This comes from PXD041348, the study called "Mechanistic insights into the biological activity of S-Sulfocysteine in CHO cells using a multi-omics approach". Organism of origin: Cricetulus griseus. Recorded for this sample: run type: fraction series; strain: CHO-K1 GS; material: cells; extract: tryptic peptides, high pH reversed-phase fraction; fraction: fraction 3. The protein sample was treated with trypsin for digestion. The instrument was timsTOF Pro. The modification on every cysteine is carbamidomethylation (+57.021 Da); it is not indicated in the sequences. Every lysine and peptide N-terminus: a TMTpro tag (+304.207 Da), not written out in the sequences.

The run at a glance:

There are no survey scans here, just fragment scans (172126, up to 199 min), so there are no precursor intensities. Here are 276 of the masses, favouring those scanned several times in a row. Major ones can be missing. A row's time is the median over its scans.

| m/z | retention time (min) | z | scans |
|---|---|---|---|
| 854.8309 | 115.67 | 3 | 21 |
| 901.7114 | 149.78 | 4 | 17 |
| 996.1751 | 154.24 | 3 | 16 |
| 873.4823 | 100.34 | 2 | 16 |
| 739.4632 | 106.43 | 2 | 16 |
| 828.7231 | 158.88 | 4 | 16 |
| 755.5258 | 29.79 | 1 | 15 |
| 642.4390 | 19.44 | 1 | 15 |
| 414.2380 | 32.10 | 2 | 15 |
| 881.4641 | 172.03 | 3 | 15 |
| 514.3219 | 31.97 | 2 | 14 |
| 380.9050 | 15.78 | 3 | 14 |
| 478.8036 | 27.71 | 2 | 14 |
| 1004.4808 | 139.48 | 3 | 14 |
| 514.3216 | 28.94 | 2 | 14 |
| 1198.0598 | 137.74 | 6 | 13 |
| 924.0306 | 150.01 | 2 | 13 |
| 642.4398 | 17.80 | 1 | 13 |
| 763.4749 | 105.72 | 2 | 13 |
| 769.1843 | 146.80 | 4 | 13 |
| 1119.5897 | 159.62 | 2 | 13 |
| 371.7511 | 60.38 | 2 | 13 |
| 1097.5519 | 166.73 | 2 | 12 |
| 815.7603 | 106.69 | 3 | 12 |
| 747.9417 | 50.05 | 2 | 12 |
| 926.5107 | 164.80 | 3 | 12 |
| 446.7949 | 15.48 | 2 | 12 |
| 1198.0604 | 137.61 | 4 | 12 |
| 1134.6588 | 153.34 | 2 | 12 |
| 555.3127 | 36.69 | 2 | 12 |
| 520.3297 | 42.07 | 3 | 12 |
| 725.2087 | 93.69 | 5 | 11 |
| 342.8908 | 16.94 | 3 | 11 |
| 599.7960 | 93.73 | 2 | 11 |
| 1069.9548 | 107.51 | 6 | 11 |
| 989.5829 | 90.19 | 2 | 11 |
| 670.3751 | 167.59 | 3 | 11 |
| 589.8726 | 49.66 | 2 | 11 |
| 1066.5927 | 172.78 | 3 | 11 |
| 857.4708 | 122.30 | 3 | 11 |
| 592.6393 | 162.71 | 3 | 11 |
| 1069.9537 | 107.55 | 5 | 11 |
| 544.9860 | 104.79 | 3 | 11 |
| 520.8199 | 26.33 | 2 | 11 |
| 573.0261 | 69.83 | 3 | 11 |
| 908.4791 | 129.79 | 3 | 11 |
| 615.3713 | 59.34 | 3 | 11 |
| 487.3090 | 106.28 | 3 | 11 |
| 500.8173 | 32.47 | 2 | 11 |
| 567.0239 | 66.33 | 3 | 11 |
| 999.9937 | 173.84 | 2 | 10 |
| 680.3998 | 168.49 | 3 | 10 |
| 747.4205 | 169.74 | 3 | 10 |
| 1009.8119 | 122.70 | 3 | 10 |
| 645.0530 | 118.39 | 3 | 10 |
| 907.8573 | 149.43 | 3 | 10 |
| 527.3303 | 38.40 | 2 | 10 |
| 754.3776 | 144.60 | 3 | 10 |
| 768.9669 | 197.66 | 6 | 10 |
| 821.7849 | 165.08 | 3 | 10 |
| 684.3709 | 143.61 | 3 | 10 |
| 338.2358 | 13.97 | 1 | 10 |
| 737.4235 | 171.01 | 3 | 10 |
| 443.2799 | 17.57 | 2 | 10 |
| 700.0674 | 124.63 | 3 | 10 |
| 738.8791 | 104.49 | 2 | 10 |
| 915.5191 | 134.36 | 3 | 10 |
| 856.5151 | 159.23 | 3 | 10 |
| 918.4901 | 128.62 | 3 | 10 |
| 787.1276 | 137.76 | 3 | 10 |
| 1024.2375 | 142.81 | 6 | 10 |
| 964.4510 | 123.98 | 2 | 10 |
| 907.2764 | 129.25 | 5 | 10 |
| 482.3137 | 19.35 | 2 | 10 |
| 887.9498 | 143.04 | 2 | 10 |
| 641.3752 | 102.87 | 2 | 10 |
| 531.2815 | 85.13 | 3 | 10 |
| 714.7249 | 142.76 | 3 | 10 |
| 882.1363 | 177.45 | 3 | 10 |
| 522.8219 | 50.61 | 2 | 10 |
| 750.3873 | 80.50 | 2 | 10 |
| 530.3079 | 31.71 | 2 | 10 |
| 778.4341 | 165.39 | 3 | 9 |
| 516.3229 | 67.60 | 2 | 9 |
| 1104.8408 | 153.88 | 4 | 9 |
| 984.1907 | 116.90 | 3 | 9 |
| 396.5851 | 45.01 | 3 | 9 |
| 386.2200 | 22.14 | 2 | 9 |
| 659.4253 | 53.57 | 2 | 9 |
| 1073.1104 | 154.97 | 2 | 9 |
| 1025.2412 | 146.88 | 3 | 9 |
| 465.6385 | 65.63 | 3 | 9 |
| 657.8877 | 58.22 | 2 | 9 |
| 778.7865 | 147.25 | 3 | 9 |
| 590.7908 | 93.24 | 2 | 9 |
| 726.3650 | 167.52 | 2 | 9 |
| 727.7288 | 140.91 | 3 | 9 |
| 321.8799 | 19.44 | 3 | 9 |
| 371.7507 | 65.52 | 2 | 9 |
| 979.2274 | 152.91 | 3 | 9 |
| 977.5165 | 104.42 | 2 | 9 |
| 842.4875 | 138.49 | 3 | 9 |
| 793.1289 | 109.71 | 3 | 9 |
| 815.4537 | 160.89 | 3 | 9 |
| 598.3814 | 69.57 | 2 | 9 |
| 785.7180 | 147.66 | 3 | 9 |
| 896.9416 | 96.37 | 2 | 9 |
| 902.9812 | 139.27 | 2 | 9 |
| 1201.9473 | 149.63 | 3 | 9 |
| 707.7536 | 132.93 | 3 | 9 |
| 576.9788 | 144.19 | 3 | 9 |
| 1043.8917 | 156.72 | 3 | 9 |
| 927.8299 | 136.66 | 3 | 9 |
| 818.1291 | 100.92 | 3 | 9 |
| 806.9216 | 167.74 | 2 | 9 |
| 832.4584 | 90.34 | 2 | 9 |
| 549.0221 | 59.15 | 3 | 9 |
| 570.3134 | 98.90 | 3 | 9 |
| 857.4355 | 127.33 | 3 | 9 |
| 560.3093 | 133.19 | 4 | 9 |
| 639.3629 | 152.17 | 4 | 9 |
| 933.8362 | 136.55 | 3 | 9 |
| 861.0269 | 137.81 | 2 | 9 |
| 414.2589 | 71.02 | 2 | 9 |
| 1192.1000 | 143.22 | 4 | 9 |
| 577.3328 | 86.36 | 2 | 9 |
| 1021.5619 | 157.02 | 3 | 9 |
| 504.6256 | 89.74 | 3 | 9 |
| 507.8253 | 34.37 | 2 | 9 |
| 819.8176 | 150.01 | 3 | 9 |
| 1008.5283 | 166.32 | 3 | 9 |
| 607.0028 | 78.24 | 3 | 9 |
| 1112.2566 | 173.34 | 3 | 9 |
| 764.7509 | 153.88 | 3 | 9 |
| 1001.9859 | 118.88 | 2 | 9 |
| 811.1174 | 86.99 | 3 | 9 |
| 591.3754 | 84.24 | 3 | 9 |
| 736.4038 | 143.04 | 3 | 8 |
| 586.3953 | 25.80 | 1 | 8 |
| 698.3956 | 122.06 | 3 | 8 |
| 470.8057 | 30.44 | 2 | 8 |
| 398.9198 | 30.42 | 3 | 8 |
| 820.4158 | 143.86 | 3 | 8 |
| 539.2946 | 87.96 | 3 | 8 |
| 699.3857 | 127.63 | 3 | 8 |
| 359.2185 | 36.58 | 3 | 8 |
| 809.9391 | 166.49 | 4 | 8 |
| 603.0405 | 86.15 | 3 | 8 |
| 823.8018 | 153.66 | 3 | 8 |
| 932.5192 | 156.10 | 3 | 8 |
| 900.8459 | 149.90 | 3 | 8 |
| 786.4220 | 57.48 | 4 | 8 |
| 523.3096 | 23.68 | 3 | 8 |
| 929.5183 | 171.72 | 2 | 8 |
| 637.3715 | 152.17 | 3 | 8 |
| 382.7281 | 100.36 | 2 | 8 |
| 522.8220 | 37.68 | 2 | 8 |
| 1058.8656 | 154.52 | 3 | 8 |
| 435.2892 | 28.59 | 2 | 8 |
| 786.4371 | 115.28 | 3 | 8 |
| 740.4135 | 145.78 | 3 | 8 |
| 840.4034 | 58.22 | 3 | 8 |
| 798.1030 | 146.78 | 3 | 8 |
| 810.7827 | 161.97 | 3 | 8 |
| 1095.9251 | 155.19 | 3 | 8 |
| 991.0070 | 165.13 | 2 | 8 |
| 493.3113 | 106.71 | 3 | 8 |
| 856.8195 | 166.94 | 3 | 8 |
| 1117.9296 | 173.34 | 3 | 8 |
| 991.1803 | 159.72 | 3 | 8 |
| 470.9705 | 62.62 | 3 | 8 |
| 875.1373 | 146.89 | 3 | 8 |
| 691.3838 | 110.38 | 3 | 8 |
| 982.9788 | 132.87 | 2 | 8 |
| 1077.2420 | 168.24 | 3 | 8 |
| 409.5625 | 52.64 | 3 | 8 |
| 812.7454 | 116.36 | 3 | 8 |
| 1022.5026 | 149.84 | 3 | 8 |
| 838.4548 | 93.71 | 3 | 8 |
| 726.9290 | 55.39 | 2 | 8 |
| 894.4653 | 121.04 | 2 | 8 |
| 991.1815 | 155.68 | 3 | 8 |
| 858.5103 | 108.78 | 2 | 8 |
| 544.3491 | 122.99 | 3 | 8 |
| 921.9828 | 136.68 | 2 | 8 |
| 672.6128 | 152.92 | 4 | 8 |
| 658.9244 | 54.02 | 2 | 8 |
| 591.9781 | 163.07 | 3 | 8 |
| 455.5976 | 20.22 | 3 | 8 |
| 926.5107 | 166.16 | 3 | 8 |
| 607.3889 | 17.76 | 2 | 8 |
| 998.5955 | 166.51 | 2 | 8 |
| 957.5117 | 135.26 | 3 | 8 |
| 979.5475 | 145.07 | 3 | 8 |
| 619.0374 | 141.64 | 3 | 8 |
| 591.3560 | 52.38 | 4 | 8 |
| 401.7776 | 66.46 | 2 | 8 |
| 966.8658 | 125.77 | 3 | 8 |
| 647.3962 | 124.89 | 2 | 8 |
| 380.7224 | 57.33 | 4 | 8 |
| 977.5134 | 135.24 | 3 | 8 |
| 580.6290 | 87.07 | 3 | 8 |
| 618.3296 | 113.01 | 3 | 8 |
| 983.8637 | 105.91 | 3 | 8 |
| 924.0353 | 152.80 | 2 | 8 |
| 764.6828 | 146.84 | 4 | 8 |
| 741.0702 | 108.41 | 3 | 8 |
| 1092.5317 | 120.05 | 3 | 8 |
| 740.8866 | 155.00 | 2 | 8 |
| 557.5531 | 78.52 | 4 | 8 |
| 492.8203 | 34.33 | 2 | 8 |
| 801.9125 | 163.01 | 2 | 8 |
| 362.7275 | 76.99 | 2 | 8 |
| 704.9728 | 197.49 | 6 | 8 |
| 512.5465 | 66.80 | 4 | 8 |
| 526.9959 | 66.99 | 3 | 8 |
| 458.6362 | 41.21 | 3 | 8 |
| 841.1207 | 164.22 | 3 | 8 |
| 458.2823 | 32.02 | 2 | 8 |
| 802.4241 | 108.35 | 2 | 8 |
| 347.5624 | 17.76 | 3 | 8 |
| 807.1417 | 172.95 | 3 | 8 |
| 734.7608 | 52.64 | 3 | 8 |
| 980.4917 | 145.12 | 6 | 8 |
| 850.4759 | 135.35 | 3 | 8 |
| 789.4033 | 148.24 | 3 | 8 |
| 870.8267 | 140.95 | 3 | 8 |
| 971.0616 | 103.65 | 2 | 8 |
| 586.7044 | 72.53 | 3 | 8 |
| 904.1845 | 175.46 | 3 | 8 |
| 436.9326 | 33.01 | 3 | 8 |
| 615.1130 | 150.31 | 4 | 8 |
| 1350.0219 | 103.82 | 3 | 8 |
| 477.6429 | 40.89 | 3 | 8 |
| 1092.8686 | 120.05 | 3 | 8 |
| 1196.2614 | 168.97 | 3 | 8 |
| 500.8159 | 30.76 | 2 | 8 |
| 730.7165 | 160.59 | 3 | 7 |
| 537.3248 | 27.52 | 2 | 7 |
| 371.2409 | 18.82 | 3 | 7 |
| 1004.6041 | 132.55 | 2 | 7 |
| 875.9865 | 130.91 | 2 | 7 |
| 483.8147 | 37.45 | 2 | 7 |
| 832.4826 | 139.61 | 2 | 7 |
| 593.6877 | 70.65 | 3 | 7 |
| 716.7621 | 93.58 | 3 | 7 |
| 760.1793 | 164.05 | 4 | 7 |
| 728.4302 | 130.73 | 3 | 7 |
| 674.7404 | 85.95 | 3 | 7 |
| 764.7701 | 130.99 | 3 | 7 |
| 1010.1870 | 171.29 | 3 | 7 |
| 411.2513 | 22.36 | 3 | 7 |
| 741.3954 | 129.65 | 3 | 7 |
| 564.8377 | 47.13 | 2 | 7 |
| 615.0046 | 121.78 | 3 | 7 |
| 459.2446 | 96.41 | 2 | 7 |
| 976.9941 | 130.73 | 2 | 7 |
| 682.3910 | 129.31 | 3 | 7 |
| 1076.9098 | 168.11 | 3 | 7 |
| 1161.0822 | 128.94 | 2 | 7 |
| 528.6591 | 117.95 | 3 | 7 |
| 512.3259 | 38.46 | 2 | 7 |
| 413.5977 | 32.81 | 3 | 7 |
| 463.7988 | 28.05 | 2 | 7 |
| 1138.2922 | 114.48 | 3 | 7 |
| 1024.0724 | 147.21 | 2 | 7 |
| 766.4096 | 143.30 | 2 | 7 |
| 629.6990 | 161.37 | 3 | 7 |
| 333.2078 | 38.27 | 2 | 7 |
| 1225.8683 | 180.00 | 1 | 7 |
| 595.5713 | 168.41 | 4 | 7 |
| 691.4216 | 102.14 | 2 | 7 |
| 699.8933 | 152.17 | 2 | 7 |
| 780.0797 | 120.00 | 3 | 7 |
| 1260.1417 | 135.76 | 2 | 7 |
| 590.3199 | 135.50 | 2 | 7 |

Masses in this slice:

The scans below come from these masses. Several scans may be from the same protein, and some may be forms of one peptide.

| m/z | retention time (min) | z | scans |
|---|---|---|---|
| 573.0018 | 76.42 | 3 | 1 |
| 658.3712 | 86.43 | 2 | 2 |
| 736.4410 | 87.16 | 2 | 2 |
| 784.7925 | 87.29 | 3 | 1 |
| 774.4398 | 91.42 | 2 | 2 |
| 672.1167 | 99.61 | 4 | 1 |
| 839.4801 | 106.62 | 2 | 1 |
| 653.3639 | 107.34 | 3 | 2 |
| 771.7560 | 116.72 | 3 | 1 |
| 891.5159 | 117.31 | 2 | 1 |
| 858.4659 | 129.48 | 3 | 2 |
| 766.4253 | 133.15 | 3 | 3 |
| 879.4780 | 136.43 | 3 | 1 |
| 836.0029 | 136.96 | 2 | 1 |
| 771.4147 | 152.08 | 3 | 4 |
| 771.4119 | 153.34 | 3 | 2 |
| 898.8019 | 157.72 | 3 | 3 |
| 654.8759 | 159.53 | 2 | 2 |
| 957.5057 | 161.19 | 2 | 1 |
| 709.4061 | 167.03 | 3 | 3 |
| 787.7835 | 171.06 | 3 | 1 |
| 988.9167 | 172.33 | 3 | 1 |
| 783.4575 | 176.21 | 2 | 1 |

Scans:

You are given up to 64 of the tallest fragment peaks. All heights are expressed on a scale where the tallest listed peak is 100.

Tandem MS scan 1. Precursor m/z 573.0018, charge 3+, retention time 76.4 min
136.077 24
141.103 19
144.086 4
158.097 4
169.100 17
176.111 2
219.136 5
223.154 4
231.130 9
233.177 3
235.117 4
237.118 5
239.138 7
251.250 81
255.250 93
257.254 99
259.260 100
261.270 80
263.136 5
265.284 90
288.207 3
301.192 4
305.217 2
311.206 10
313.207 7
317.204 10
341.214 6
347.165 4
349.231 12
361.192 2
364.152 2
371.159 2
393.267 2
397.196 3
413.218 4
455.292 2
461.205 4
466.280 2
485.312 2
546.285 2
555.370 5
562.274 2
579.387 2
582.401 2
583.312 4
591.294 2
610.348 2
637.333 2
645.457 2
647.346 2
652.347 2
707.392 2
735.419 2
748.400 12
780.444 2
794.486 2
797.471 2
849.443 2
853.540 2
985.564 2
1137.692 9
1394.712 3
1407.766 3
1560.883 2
Shortlist:
- KMTPAYEIR, probability 90%
From: ATP-dependent RNA helicase A (Dhx9, A0A9J7G2T1)
Peak labels: 136.077 (Imm-Y), 288.207 (y2), 305.217 (intact tag), 485.312 (b3^2), 748.400 (y6), 849.443 (y7), 1137.692 (b5)

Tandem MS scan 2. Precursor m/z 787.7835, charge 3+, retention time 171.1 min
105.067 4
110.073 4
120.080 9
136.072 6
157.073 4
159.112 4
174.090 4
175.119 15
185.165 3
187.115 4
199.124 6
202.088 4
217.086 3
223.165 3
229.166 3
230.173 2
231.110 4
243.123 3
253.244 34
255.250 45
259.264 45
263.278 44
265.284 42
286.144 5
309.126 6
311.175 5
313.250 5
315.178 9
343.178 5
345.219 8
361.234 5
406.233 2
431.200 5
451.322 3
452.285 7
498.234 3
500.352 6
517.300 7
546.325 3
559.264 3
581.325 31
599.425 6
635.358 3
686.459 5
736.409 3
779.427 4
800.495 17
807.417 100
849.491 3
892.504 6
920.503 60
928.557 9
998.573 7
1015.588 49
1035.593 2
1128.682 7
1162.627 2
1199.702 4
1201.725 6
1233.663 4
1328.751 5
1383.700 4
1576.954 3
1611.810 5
Shortlist:
- FEPEILEAISQNSVVIIR, probability 99%
From: ATP-dependent RNA helicase A (Dhx9, A0A9J7G2T1)
Peak labels: 120.080 (Imm-F), 175.119 (y1), 452.285 (b1), 500.352 (y4), 581.325 (b2), 599.425 (y5), 686.459 (y6), 779.427 (a4), 800.495 (y7), 807.417 (b4), 892.504 (a5), 920.503 (b5), 928.557 (y8), 998.573 (y9-NH3), 1015.588 (y9), 1128.682 (y10), 1162.627 (b7), 1199.702 (y11), 1233.663 (b8), 1328.751 (y12)

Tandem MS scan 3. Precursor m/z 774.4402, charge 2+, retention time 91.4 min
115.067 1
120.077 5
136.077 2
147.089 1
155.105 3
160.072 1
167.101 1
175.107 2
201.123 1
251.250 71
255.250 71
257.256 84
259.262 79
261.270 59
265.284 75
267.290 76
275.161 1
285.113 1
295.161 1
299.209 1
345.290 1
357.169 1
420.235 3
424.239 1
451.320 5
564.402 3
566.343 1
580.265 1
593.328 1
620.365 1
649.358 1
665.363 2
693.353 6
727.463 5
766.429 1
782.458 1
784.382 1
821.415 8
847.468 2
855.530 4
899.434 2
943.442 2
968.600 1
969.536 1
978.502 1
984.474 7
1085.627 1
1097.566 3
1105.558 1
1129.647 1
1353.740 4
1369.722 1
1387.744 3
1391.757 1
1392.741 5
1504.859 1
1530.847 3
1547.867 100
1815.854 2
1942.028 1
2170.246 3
Shortlist:
- DCIQYIK, probability 90%
From: Structural maintenance of chromosomes protein (Smc1a, G3H7U2)
Peak labels: 136.077 (Imm-Y), 420.235 (b1), 451.320 (y1), 564.402 (y2), 580.265 (b2), 665.363 (a3), 693.353 (b3), 727.463 (y3), 821.415 (b4), 855.530 (y4), 968.600 (y5), 984.474 (b5), 1097.566 (b6), 1547.867 (precursor)

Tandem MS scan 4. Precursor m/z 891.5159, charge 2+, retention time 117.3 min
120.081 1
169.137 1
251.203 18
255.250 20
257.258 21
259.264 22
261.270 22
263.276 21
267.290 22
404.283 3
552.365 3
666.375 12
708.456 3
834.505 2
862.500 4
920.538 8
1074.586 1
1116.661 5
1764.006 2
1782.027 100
Shortlist:
- VFDPVPDGVTK, probability 90%
From: ATP-dependent RNA helicase A (Dhx9, A0A9J7G2T1)
Peak labels: 120.081 (Imm-F), 404.283 (b1), 552.365 (y2), 666.375 (b3), 708.456 (y4), 834.505 (a5), 862.500 (b5), 920.538 (y6), 1074.586 (b7), 1116.661 (y8), 1782.027 (precursor)

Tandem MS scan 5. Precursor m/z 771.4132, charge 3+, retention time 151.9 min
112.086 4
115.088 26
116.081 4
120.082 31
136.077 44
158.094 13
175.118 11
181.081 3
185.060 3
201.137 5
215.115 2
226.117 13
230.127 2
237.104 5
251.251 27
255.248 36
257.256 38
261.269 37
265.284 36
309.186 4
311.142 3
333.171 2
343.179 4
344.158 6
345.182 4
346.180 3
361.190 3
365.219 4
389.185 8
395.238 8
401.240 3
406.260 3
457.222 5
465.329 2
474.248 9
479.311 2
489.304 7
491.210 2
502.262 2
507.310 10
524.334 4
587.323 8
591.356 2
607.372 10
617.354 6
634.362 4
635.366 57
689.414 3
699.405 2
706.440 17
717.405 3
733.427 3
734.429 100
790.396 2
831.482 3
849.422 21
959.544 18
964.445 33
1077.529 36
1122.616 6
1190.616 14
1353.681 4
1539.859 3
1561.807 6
Shortlist:
- TTQVPQYILDDFIQNGR, probability 99%
From: ATP-dependent RNA helicase A (Dhx9, A0A9J7G2T1)
Peak labels: 112.086 (Imm-R-NH3), 120.082 (Imm-F), 136.077 (Imm-Y), 158.094 (y1-NH3), 175.118 (y1), 215.115 (y2-NH3), 226.117 (int PQ), 346.180 (y3), 406.260 (b1), 457.222 (y4-NH3), 474.248 (y4), 479.311 (a2), 489.304 (b2-H2O), 491.210 (int LDDF), 502.262 (int PQYI), 507.310 (b2), 587.323 (y5), 607.372 (a3), 617.354 (b3-H2O), 635.366 (b3), 706.440 (a4), 717.405 (b4-NH3), 734.429 (b4), 831.482 (b5), 849.422 (y7), 959.544 (b6), 964.445 (y8), 1077.529 (y9), 1122.616 (b7), 1190.616 (y10), 1353.681 (y11), 1561.807 (b11-NH3)

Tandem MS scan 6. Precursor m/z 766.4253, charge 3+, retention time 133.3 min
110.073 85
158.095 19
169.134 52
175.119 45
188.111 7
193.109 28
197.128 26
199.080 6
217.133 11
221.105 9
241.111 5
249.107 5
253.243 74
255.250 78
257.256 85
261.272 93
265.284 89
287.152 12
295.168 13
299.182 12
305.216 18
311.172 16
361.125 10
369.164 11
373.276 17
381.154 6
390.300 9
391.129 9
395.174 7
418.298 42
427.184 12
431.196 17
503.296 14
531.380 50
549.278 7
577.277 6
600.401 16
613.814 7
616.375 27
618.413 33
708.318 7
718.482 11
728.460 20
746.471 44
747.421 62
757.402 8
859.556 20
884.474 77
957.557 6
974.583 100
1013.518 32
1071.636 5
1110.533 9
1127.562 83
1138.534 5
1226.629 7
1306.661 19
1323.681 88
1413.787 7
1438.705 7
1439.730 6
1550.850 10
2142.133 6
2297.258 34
Shortlist:
- IISQLDPVNEHMLNTIR, probability 99%
From: ATP-dependent RNA helicase A (Dhx9, A0A9J7G2T1)
Peak labels: 110.073 (Imm-H), 169.134 (int PV-CO), 175.119 (y1), 197.128 (int PV), 305.216 (intact tag), 311.172 (int PVN), 381.154 (int NEH), 390.300 (a1), 418.298 (b1), 503.296 (y4), 531.380 (b2), 600.401 (b3-H2O), 613.814 (y10^2), 616.375 (y5), 618.413 (b3), 718.482 (a4), 728.460 (b4-H2O), 746.471 (b4), 747.421 (y6), 859.556 (b5), 884.474 (y7), 957.557 (b6-NH3), 974.583 (b6), 1013.518 (y8), 1071.636 (b7), 1110.533 (y9-NH3), 1127.562 (y9), 1226.629 (y10), 1306.661 (y11-NH3), 1323.681 (y11), 1413.787 (b10), 1438.705 (y12), 1550.850 (b11), 2297.258 (precursor)

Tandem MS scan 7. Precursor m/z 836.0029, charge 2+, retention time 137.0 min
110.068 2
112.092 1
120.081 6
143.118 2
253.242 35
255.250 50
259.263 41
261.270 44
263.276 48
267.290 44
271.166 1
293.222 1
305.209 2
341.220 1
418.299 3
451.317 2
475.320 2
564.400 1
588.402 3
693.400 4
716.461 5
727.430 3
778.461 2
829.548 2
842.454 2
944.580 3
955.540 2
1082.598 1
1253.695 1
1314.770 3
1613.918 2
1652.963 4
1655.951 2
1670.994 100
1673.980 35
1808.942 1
Shortlist:
- LGIQLDFEK, probability 90%
From: Structural maintenance of chromosomes protein (Smc1a, G3H7U2)
Peak labels: 120.081 (Imm-F), 418.299 (b1), 451.317 (y1), 475.320 (b2), 588.402 (b3), 716.461 (b4), 727.430 (y3), 829.548 (b5), 842.454 (y4), 944.580 (b6), 955.540 (y5), 1253.695 (y8), 1670.994 (precursor)

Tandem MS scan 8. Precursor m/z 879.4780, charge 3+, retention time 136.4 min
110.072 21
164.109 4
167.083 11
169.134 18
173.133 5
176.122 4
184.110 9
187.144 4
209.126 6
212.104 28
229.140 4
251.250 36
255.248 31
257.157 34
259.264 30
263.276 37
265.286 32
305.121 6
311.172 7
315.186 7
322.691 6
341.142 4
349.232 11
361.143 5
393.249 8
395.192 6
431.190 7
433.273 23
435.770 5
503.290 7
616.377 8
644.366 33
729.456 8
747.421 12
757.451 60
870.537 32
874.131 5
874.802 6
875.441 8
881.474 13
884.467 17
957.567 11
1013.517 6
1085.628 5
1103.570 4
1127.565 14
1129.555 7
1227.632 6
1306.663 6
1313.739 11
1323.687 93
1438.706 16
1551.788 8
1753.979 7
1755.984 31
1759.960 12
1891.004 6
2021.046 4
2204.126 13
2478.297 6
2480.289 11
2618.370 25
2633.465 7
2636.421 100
Relative to scan 6, this peptide measures about 339.16 Da heavier. Recurring here: that scan's y4, y5, y6, y7, y8, y9, y11 and y12. Shifted by that mass: scan 6's b1 to 757.451 (b4 here), b2 to 870.537 (b5 here), b3 to 957.567 (b6 here), b4 to 1085.628 (b7 here), b6 to 1313.739 (b9 here).
Shortlist:
- QPNIISQLDPVNEHMLNTIR, probability 99%
From: ATP-dependent RNA helicase A (Dhx9, A0A9J7G2T1)
Peak labels: 110.072 (Imm-H), 311.172 (int PVN), 433.273 (b1), 503.290 (y4), 616.377 (y5), 644.366 (b3), 729.456 (a4), 747.421 (y6), 757.451 (b4), 870.537 (b5), 875.441 (y15-NH3^2), 884.467 (y7), 957.567 (b6), 1013.517 (y8), 1085.628 (b7), 1127.565 (y9), 1306.663 (y11-NH3), 1313.739 (b9), 1323.687 (y11), 1438.706 (y12), 1551.788 (y13), 2021.046 (b15), 2204.126 (y19), 2636.421 (precursor)

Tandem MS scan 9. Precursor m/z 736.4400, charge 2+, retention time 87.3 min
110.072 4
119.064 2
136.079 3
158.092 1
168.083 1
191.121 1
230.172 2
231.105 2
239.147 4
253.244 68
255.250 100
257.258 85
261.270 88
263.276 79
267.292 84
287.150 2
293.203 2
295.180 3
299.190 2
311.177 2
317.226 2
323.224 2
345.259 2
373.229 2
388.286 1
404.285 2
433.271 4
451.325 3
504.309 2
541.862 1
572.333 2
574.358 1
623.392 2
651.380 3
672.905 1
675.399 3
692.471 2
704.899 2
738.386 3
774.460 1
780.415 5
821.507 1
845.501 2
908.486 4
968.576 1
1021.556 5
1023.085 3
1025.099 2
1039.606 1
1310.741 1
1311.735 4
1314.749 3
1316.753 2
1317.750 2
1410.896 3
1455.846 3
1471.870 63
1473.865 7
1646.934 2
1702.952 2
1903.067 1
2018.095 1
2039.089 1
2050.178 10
Shortlist:
- QAFEQIK, probability 90%
From: Structural maintenance of chromosomes protein (Smc1a, G3H7U2)
Peak labels: 433.271 (b1), 451.325 (y1), 504.309 (b2), 623.392 (a3), 651.380 (b3), 692.471 (y3), 780.415 (b4), 821.507 (y4), 908.486 (b5), 968.576 (y5), 1021.556 (b6), 1039.606 (y6), 1471.870 (precursor)

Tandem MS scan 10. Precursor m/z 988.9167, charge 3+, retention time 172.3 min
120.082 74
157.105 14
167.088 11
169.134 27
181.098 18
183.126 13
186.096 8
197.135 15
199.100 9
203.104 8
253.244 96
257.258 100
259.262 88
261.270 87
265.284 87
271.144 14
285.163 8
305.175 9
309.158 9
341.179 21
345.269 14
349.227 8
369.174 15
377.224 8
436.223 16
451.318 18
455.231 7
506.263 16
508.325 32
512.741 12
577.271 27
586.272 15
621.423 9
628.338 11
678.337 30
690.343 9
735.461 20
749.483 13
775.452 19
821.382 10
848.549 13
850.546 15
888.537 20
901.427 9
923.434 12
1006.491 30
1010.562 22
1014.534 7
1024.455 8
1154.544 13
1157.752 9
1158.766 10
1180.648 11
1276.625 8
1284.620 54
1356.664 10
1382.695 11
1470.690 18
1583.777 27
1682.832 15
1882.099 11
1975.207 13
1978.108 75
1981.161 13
Shortlist:
- LDLEIVPPPVDPSMPVILNIGK, probability 85%
From: ATP-dependent RNA helicase A (Dhx9, A0A9J7G2T1)
Peak labels: 451.318 (y1), 621.423 (y3), 735.461 (y4), 775.452 (b4), 848.549 (y5), 888.537 (b5), 1157.752 (y8), 1978.108 (y16)

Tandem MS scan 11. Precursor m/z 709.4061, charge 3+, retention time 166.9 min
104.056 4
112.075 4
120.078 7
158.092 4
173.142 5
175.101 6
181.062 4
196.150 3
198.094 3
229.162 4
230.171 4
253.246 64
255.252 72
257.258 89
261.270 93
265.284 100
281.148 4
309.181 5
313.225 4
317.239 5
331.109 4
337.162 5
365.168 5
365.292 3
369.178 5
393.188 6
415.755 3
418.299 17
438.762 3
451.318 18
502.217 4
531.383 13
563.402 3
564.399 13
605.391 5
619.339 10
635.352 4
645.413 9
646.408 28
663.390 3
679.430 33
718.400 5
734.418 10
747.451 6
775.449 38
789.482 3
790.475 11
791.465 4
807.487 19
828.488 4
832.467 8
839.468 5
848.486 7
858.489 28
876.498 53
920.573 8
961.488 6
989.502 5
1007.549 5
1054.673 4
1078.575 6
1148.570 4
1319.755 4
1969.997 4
Shortlist:
- IIDETMAQLQDLK, probability 99%
From: Structural maintenance of chromosomes protein (Smc1a, G3H7U2)
Peak labels: 418.299 (b1), 451.318 (y1), 531.383 (b2), 564.399 (y2), 646.408 (b3), 679.430 (y3), 747.451 (a4), 775.449 (b4), 789.482 (y4-H2O), 807.487 (y4), 858.489 (b5-H2O), 876.498 (b5), 920.573 (y5), 1007.549 (b6), 1078.575 (b7)

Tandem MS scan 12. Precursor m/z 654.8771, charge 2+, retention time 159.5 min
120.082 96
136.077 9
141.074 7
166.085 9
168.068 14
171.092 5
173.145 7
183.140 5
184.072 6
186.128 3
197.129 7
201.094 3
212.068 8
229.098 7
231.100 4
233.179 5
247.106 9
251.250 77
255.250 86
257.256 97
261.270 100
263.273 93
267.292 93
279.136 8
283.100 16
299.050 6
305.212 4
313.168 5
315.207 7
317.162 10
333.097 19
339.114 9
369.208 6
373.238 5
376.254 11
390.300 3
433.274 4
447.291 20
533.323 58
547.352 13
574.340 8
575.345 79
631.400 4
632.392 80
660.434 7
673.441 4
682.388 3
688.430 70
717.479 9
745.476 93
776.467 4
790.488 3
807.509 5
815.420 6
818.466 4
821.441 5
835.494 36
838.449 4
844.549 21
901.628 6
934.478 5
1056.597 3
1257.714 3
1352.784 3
Shortlist: no confident match

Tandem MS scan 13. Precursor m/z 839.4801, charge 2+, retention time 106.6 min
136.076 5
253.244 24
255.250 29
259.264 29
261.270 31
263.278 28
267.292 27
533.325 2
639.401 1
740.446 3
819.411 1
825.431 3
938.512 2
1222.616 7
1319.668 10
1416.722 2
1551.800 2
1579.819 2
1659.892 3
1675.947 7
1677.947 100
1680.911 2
Shortlist:
- LDEYITTSK, probability 90%
From: Structural maintenance of chromosomes protein (Smc1a, G3H7U2)
Peak labels: 136.076 (Imm-Y), 533.325 (b2), 639.401 (y3), 740.446 (y4), 825.431 (b4), 938.512 (b5), 1677.947 (precursor)

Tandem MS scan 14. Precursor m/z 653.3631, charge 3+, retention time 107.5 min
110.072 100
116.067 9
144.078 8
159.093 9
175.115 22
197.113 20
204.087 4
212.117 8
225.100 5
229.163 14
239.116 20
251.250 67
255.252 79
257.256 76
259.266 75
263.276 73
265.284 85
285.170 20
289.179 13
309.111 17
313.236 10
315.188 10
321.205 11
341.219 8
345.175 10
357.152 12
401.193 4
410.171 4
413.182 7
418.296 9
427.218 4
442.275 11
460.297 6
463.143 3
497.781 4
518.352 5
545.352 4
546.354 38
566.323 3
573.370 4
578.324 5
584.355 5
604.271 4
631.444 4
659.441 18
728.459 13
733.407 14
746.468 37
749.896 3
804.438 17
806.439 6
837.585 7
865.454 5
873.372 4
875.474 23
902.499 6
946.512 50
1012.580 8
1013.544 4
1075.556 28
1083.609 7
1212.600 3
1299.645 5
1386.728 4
Shortlist:
- LQISHEAAACITALR, probability 99%
From: ATP-dependent RNA helicase A (Dhx9, A0A9J7G2T1)
Peak labels: 110.072 (Imm-H), 418.296 (b1), 442.275 (b5^2), 460.297 (y4), 497.781 (b6-H2O^2), 518.352 (a2), 546.354 (b2), 573.370 (y5), 631.444 (a3), 659.441 (b3), 728.459 (b4-H2O), 733.407 (y6), 746.468 (b4), 749.896 (b11^2), 804.438 (y7), 875.474 (y8), 946.512 (y9), 1012.580 (b6), 1075.556 (y10), 1083.609 (b7), 1212.600 (y11), 1299.645 (y12)

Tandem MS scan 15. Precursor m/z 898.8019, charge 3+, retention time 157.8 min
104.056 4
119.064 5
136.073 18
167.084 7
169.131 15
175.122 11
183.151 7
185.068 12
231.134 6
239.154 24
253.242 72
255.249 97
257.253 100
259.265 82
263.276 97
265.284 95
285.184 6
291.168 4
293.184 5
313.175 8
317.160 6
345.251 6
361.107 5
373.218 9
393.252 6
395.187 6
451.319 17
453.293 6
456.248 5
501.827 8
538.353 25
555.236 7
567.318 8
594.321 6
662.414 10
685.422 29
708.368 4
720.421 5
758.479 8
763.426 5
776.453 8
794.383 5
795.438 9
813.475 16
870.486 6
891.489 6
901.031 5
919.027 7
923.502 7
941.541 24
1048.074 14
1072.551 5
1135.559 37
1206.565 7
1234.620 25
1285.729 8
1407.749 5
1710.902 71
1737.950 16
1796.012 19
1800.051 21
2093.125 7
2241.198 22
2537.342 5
Shortlist:
- FPLGGDDEVMSSTLQQFSK, probability 99%
From: DCC-interacting protein 13-alpha (Appl1, A0A8C2QIU3)
Peak labels: 451.319 (y1), 538.353 (y2), 662.414 (b3), 685.422 (y3), 776.453 (b5), 813.475 (y4), 891.489 (b6), 941.541 (y5), 1135.559 (b8), 1234.620 (b9)

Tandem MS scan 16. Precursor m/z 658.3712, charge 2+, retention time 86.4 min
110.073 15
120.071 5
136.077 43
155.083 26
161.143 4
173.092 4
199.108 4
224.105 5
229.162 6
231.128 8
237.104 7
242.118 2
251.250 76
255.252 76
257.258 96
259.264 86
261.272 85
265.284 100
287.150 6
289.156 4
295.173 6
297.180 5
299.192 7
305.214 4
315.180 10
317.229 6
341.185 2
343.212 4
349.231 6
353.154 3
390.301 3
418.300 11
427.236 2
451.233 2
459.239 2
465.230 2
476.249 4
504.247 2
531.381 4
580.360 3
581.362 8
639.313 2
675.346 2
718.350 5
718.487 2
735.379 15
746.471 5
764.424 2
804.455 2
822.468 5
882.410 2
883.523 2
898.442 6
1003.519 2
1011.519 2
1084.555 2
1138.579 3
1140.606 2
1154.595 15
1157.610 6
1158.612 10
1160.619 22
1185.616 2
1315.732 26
Shortlist:
- LYPGSVYGR, probability 45%
From: Structural maintenance of chromosomes protein (Smc1a, G3H7U2), if the peptide is right
Peak labels: 136.077 (Imm-Y), 305.214 (intact tag), 390.301 (a1), 418.300 (b1), 581.362 (b2), 718.350 (y7-NH3), 735.379 (y7), 804.455 (b5-H2O), 822.468 (b5), 898.442 (y8), 1315.732 (precursor)

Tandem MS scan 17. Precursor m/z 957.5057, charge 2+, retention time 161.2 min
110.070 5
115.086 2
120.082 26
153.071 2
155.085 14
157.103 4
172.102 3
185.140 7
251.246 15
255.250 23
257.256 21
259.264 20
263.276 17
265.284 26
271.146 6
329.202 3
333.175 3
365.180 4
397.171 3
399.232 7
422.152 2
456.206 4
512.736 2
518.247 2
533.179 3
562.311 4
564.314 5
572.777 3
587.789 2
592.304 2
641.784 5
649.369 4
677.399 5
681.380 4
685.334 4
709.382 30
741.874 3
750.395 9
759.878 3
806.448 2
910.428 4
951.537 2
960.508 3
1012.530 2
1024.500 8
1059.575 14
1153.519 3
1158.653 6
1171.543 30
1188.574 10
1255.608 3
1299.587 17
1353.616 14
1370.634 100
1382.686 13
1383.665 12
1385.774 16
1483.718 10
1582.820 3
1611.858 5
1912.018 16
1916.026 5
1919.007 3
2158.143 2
Shortlist:
- EQSTCNFQAIVISL, probability 98%
From: Structural maintenance of chromosomes protein (Smc1a, G3H7U2)
Peak labels: 120.082 (Imm-F), 422.152 (int CNF), 562.311 (b2), 750.395 (b4), 910.428 (b5), 1153.519 (b7-H2O), 1171.543 (b7), 1299.587 (b8), 1353.616 (b9-NH3), 1370.634 (b9), 1483.718 (b10)

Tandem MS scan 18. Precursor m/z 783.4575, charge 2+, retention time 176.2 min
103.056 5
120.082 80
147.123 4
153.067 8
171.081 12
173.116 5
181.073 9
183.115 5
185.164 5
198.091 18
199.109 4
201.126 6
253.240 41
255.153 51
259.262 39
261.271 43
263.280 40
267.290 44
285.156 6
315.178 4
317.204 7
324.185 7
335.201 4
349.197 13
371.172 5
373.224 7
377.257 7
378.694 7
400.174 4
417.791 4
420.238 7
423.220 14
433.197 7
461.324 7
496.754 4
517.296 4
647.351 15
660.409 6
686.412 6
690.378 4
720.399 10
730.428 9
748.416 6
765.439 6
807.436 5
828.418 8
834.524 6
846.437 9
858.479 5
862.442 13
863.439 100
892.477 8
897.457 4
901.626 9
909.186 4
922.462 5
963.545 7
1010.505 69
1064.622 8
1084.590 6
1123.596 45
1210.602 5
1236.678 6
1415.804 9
Shortlist:
- DINTDFLLVVL, probability 95%
From: ATP-dependent RNA helicase A (Dhx9, A0A9J7G2T1)
Peak labels: 120.082 (Imm-F), 420.238 (b1), 748.416 (b4), 863.439 (b5), 1010.505 (b6), 1123.596 (b7), 1236.678 (b8)

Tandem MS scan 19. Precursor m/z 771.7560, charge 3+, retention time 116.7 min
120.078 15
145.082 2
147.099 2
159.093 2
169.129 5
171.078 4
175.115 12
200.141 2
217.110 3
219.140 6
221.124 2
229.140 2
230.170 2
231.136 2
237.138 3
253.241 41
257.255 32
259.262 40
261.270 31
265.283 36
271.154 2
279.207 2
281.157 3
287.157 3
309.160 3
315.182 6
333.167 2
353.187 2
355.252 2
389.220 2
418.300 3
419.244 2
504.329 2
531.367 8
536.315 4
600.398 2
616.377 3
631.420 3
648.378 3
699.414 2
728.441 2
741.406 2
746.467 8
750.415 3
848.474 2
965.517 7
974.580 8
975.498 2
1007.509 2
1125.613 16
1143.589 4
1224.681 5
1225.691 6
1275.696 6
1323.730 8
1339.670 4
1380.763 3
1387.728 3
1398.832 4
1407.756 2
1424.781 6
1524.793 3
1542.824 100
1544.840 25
Shortlist:
- IISQLDPVNEHM(+15.99)LNTIR, probability 40%
From: ATP-dependent RNA helicase A (Dhx9, A0A9J7G2T1), if the peptide is right
Peak labels: 418.300 (b1), 600.398 (b3-H2O), 616.377 (y5), 699.414 (y6-CH4SO), 746.467 (b4), 965.517 (y8-CH4SO), 974.580 (b6), 1339.670 (y11)

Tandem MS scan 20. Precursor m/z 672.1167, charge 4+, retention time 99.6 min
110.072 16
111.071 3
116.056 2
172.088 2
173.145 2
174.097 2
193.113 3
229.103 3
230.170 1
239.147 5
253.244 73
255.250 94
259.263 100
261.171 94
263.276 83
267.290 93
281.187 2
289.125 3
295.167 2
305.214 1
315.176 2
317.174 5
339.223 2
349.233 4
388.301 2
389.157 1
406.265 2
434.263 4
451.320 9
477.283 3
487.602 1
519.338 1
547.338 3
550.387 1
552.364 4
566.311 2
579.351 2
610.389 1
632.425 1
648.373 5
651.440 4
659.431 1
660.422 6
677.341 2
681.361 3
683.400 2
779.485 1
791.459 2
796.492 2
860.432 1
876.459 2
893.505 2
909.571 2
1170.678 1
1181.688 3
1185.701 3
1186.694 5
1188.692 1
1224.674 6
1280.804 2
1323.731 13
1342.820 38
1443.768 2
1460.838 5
Shortlist:
- EDQDKVHMWEQTVK, probability 90%
From: Structural maintenance of chromosomes protein (Smc1a, G3H7U2)
Peak labels: 110.072 (Imm-H), 305.214 (intact tag), 406.265 (a1), 434.263 (b1), 451.320 (y1), 487.602 (b7^3), 550.387 (y2), 651.440 (y3), 677.341 (b3), 779.485 (y4), 1224.674 (b5), 1323.731 (b6), 1443.768 (b7-NH3)

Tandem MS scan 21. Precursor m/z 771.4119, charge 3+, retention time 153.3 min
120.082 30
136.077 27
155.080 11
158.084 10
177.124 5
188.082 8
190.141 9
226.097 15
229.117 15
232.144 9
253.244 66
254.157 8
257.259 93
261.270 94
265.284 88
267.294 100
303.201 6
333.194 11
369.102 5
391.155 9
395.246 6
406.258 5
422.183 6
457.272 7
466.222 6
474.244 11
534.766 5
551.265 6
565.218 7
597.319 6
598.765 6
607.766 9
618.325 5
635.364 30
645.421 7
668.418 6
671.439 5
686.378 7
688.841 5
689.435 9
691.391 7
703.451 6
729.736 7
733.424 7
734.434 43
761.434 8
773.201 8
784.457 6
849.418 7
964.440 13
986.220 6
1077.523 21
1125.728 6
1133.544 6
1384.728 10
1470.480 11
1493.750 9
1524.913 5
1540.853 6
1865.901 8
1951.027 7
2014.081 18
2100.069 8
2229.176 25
The same precursor as scan 5. Recurring here: that scan's b1, b3, b4, y4, y7, y8 and y9.
Shortlist:
- TTQVPQYILDDFIQNGR, probability 99%
From: ATP-dependent RNA helicase A (Dhx9, A0A9J7G2T1)
Peak labels: 120.082 (Imm-F), 136.077 (Imm-Y), 232.144 (y2), 406.258 (b1), 474.244 (y4), 635.364 (b3), 734.434 (b4), 849.418 (y7), 964.440 (y8), 1077.523 (y9)

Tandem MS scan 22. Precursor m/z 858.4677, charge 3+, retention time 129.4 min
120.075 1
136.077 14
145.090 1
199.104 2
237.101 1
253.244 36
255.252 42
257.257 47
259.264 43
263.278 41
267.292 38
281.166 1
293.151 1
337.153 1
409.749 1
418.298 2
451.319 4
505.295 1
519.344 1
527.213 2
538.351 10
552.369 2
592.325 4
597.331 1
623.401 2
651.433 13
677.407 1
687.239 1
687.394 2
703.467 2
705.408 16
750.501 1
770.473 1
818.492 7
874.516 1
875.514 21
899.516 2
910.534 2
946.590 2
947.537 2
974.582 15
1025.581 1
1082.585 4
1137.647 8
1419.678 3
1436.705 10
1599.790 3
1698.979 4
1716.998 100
Shortlist:
- AESLIGVYPEQGDCVISK, probability 99%
From: Structural maintenance of chromosomes protein (Smc1a, G3H7U2)
Peak labels: 136.077 (Imm-Y), 451.319 (y1), 505.295 (b2), 538.351 (y2), 592.325 (b3), 651.433 (y3), 687.239 (int PEQGDC), 687.394 (b4-H2O), 705.408 (b4), 750.501 (y4), 818.492 (b5), 875.514 (b6), 910.534 (y5), 946.590 (a7), 974.582 (b7), 1082.585 (y7), 1137.647 (b8), 1599.790 (y11)

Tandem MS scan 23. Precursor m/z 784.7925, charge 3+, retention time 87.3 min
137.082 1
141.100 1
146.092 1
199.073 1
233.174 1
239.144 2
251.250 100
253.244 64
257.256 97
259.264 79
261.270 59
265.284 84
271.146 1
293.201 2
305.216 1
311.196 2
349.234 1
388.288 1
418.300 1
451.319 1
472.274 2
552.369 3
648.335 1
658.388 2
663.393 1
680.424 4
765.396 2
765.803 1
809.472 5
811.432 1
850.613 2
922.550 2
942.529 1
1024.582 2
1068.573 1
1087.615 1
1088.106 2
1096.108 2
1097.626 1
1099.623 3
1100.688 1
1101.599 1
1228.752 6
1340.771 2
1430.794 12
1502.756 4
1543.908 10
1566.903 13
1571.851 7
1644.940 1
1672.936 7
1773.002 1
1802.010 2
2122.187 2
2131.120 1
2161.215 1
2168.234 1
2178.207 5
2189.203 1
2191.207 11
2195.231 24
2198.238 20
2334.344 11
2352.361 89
Shortlist:
- LKYSQSDLEQTK, probability 90%
From: Structural maintenance of chromosomes protein (Smc1a, G3H7U2)
Peak labels: 305.216 (intact tag), 418.300 (b1), 451.319 (y1), 552.369 (y2), 658.388 (b6^2), 663.393 (y3-NH3), 680.424 (y3), 809.472 (y4), 850.613 (b2), 922.550 (y5), 942.529 (b11-H2O^2), 1100.688 (b4), 1228.752 (b5), 1430.794 (b7), 1502.756 (y10), 1543.908 (b8), 1644.940 (a9), 1672.936 (b9), 2352.361 (precursor)

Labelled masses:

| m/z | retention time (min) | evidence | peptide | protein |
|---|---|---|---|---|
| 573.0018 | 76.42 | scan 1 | KMTPAYEIR | Dhx9 |
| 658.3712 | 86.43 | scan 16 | LYPGSVYGR (only a guess) | Smc1a, if the peptide is right |
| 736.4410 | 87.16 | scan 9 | QAFEQIK | Smc1a |
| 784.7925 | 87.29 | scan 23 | LKYSQSDLEQTK | Smc1a |
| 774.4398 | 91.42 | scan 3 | DCIQYIK | Smc1a |
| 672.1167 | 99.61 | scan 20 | EDQDKVHMWEQTVK | Smc1a |
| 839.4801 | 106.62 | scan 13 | LDEYITTSK | Smc1a |
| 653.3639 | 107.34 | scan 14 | LQISHEAAACITALR | Dhx9 |
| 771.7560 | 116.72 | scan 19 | IISQLDPVNEHM(+15.99)LNTIR (only a guess) | Dhx9, if the peptide is right |
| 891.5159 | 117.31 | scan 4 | VFDPVPDGVTK | Dhx9 |
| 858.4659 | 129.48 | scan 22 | AESLIGVYPEQGDCVISK | Smc1a |
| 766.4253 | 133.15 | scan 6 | IISQLDPVNEHMLNTIR | Dhx9 |
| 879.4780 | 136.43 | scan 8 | QPNIISQLDPVNEHMLNTIR | Dhx9 |
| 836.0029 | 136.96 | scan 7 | LGIQLDFEK | Smc1a |
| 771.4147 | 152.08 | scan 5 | TTQVPQYILDDFIQNGR | Dhx9 |
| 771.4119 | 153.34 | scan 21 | TTQVPQYILDDFIQNGR | Dhx9 |
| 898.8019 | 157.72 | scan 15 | FPLGGDDEVMSSTLQQFSK | Appl1 |
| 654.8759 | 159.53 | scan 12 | unknown | - |
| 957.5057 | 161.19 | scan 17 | EQSTCNFQAIVISL | Smc1a |
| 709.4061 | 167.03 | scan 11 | IIDETMAQLQDLK | Smc1a |
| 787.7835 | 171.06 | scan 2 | FEPEILEAISQNSVVIIR | Dhx9 |
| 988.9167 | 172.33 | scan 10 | LDLEIVPPPVDPSMPVILNIGK | Dhx9 |
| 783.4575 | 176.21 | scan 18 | DINTDFLLVVL | Dhx9 |

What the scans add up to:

- Scans 1, 2, 4, 5, 6, 8, 10, 14, 18 and 21: 9 peptides of ATP-dependent RNA helicase A (Dhx9, A0A9J7G2T1). These scans cover residues 16-24, 297-318, 397-414, 422-438, 521-531, 702-712, 1094-1108 and 1121-1140 of its 1388 residues. Scan 19 may belong here too.
- Scans 3, 7, 9, 11, 13, 17, 20, 22 and 23: 9 peptides of Structural maintenance of chromosomes protein (Smc1a, G3H7U2). These scans cover residues 438-446, 555-561, 712-723, 817-825, 830-843, 862-874, 1057-1063, 1176-1189 and 1197-1214 of its 1233 residues. Scan 16 may belong here too.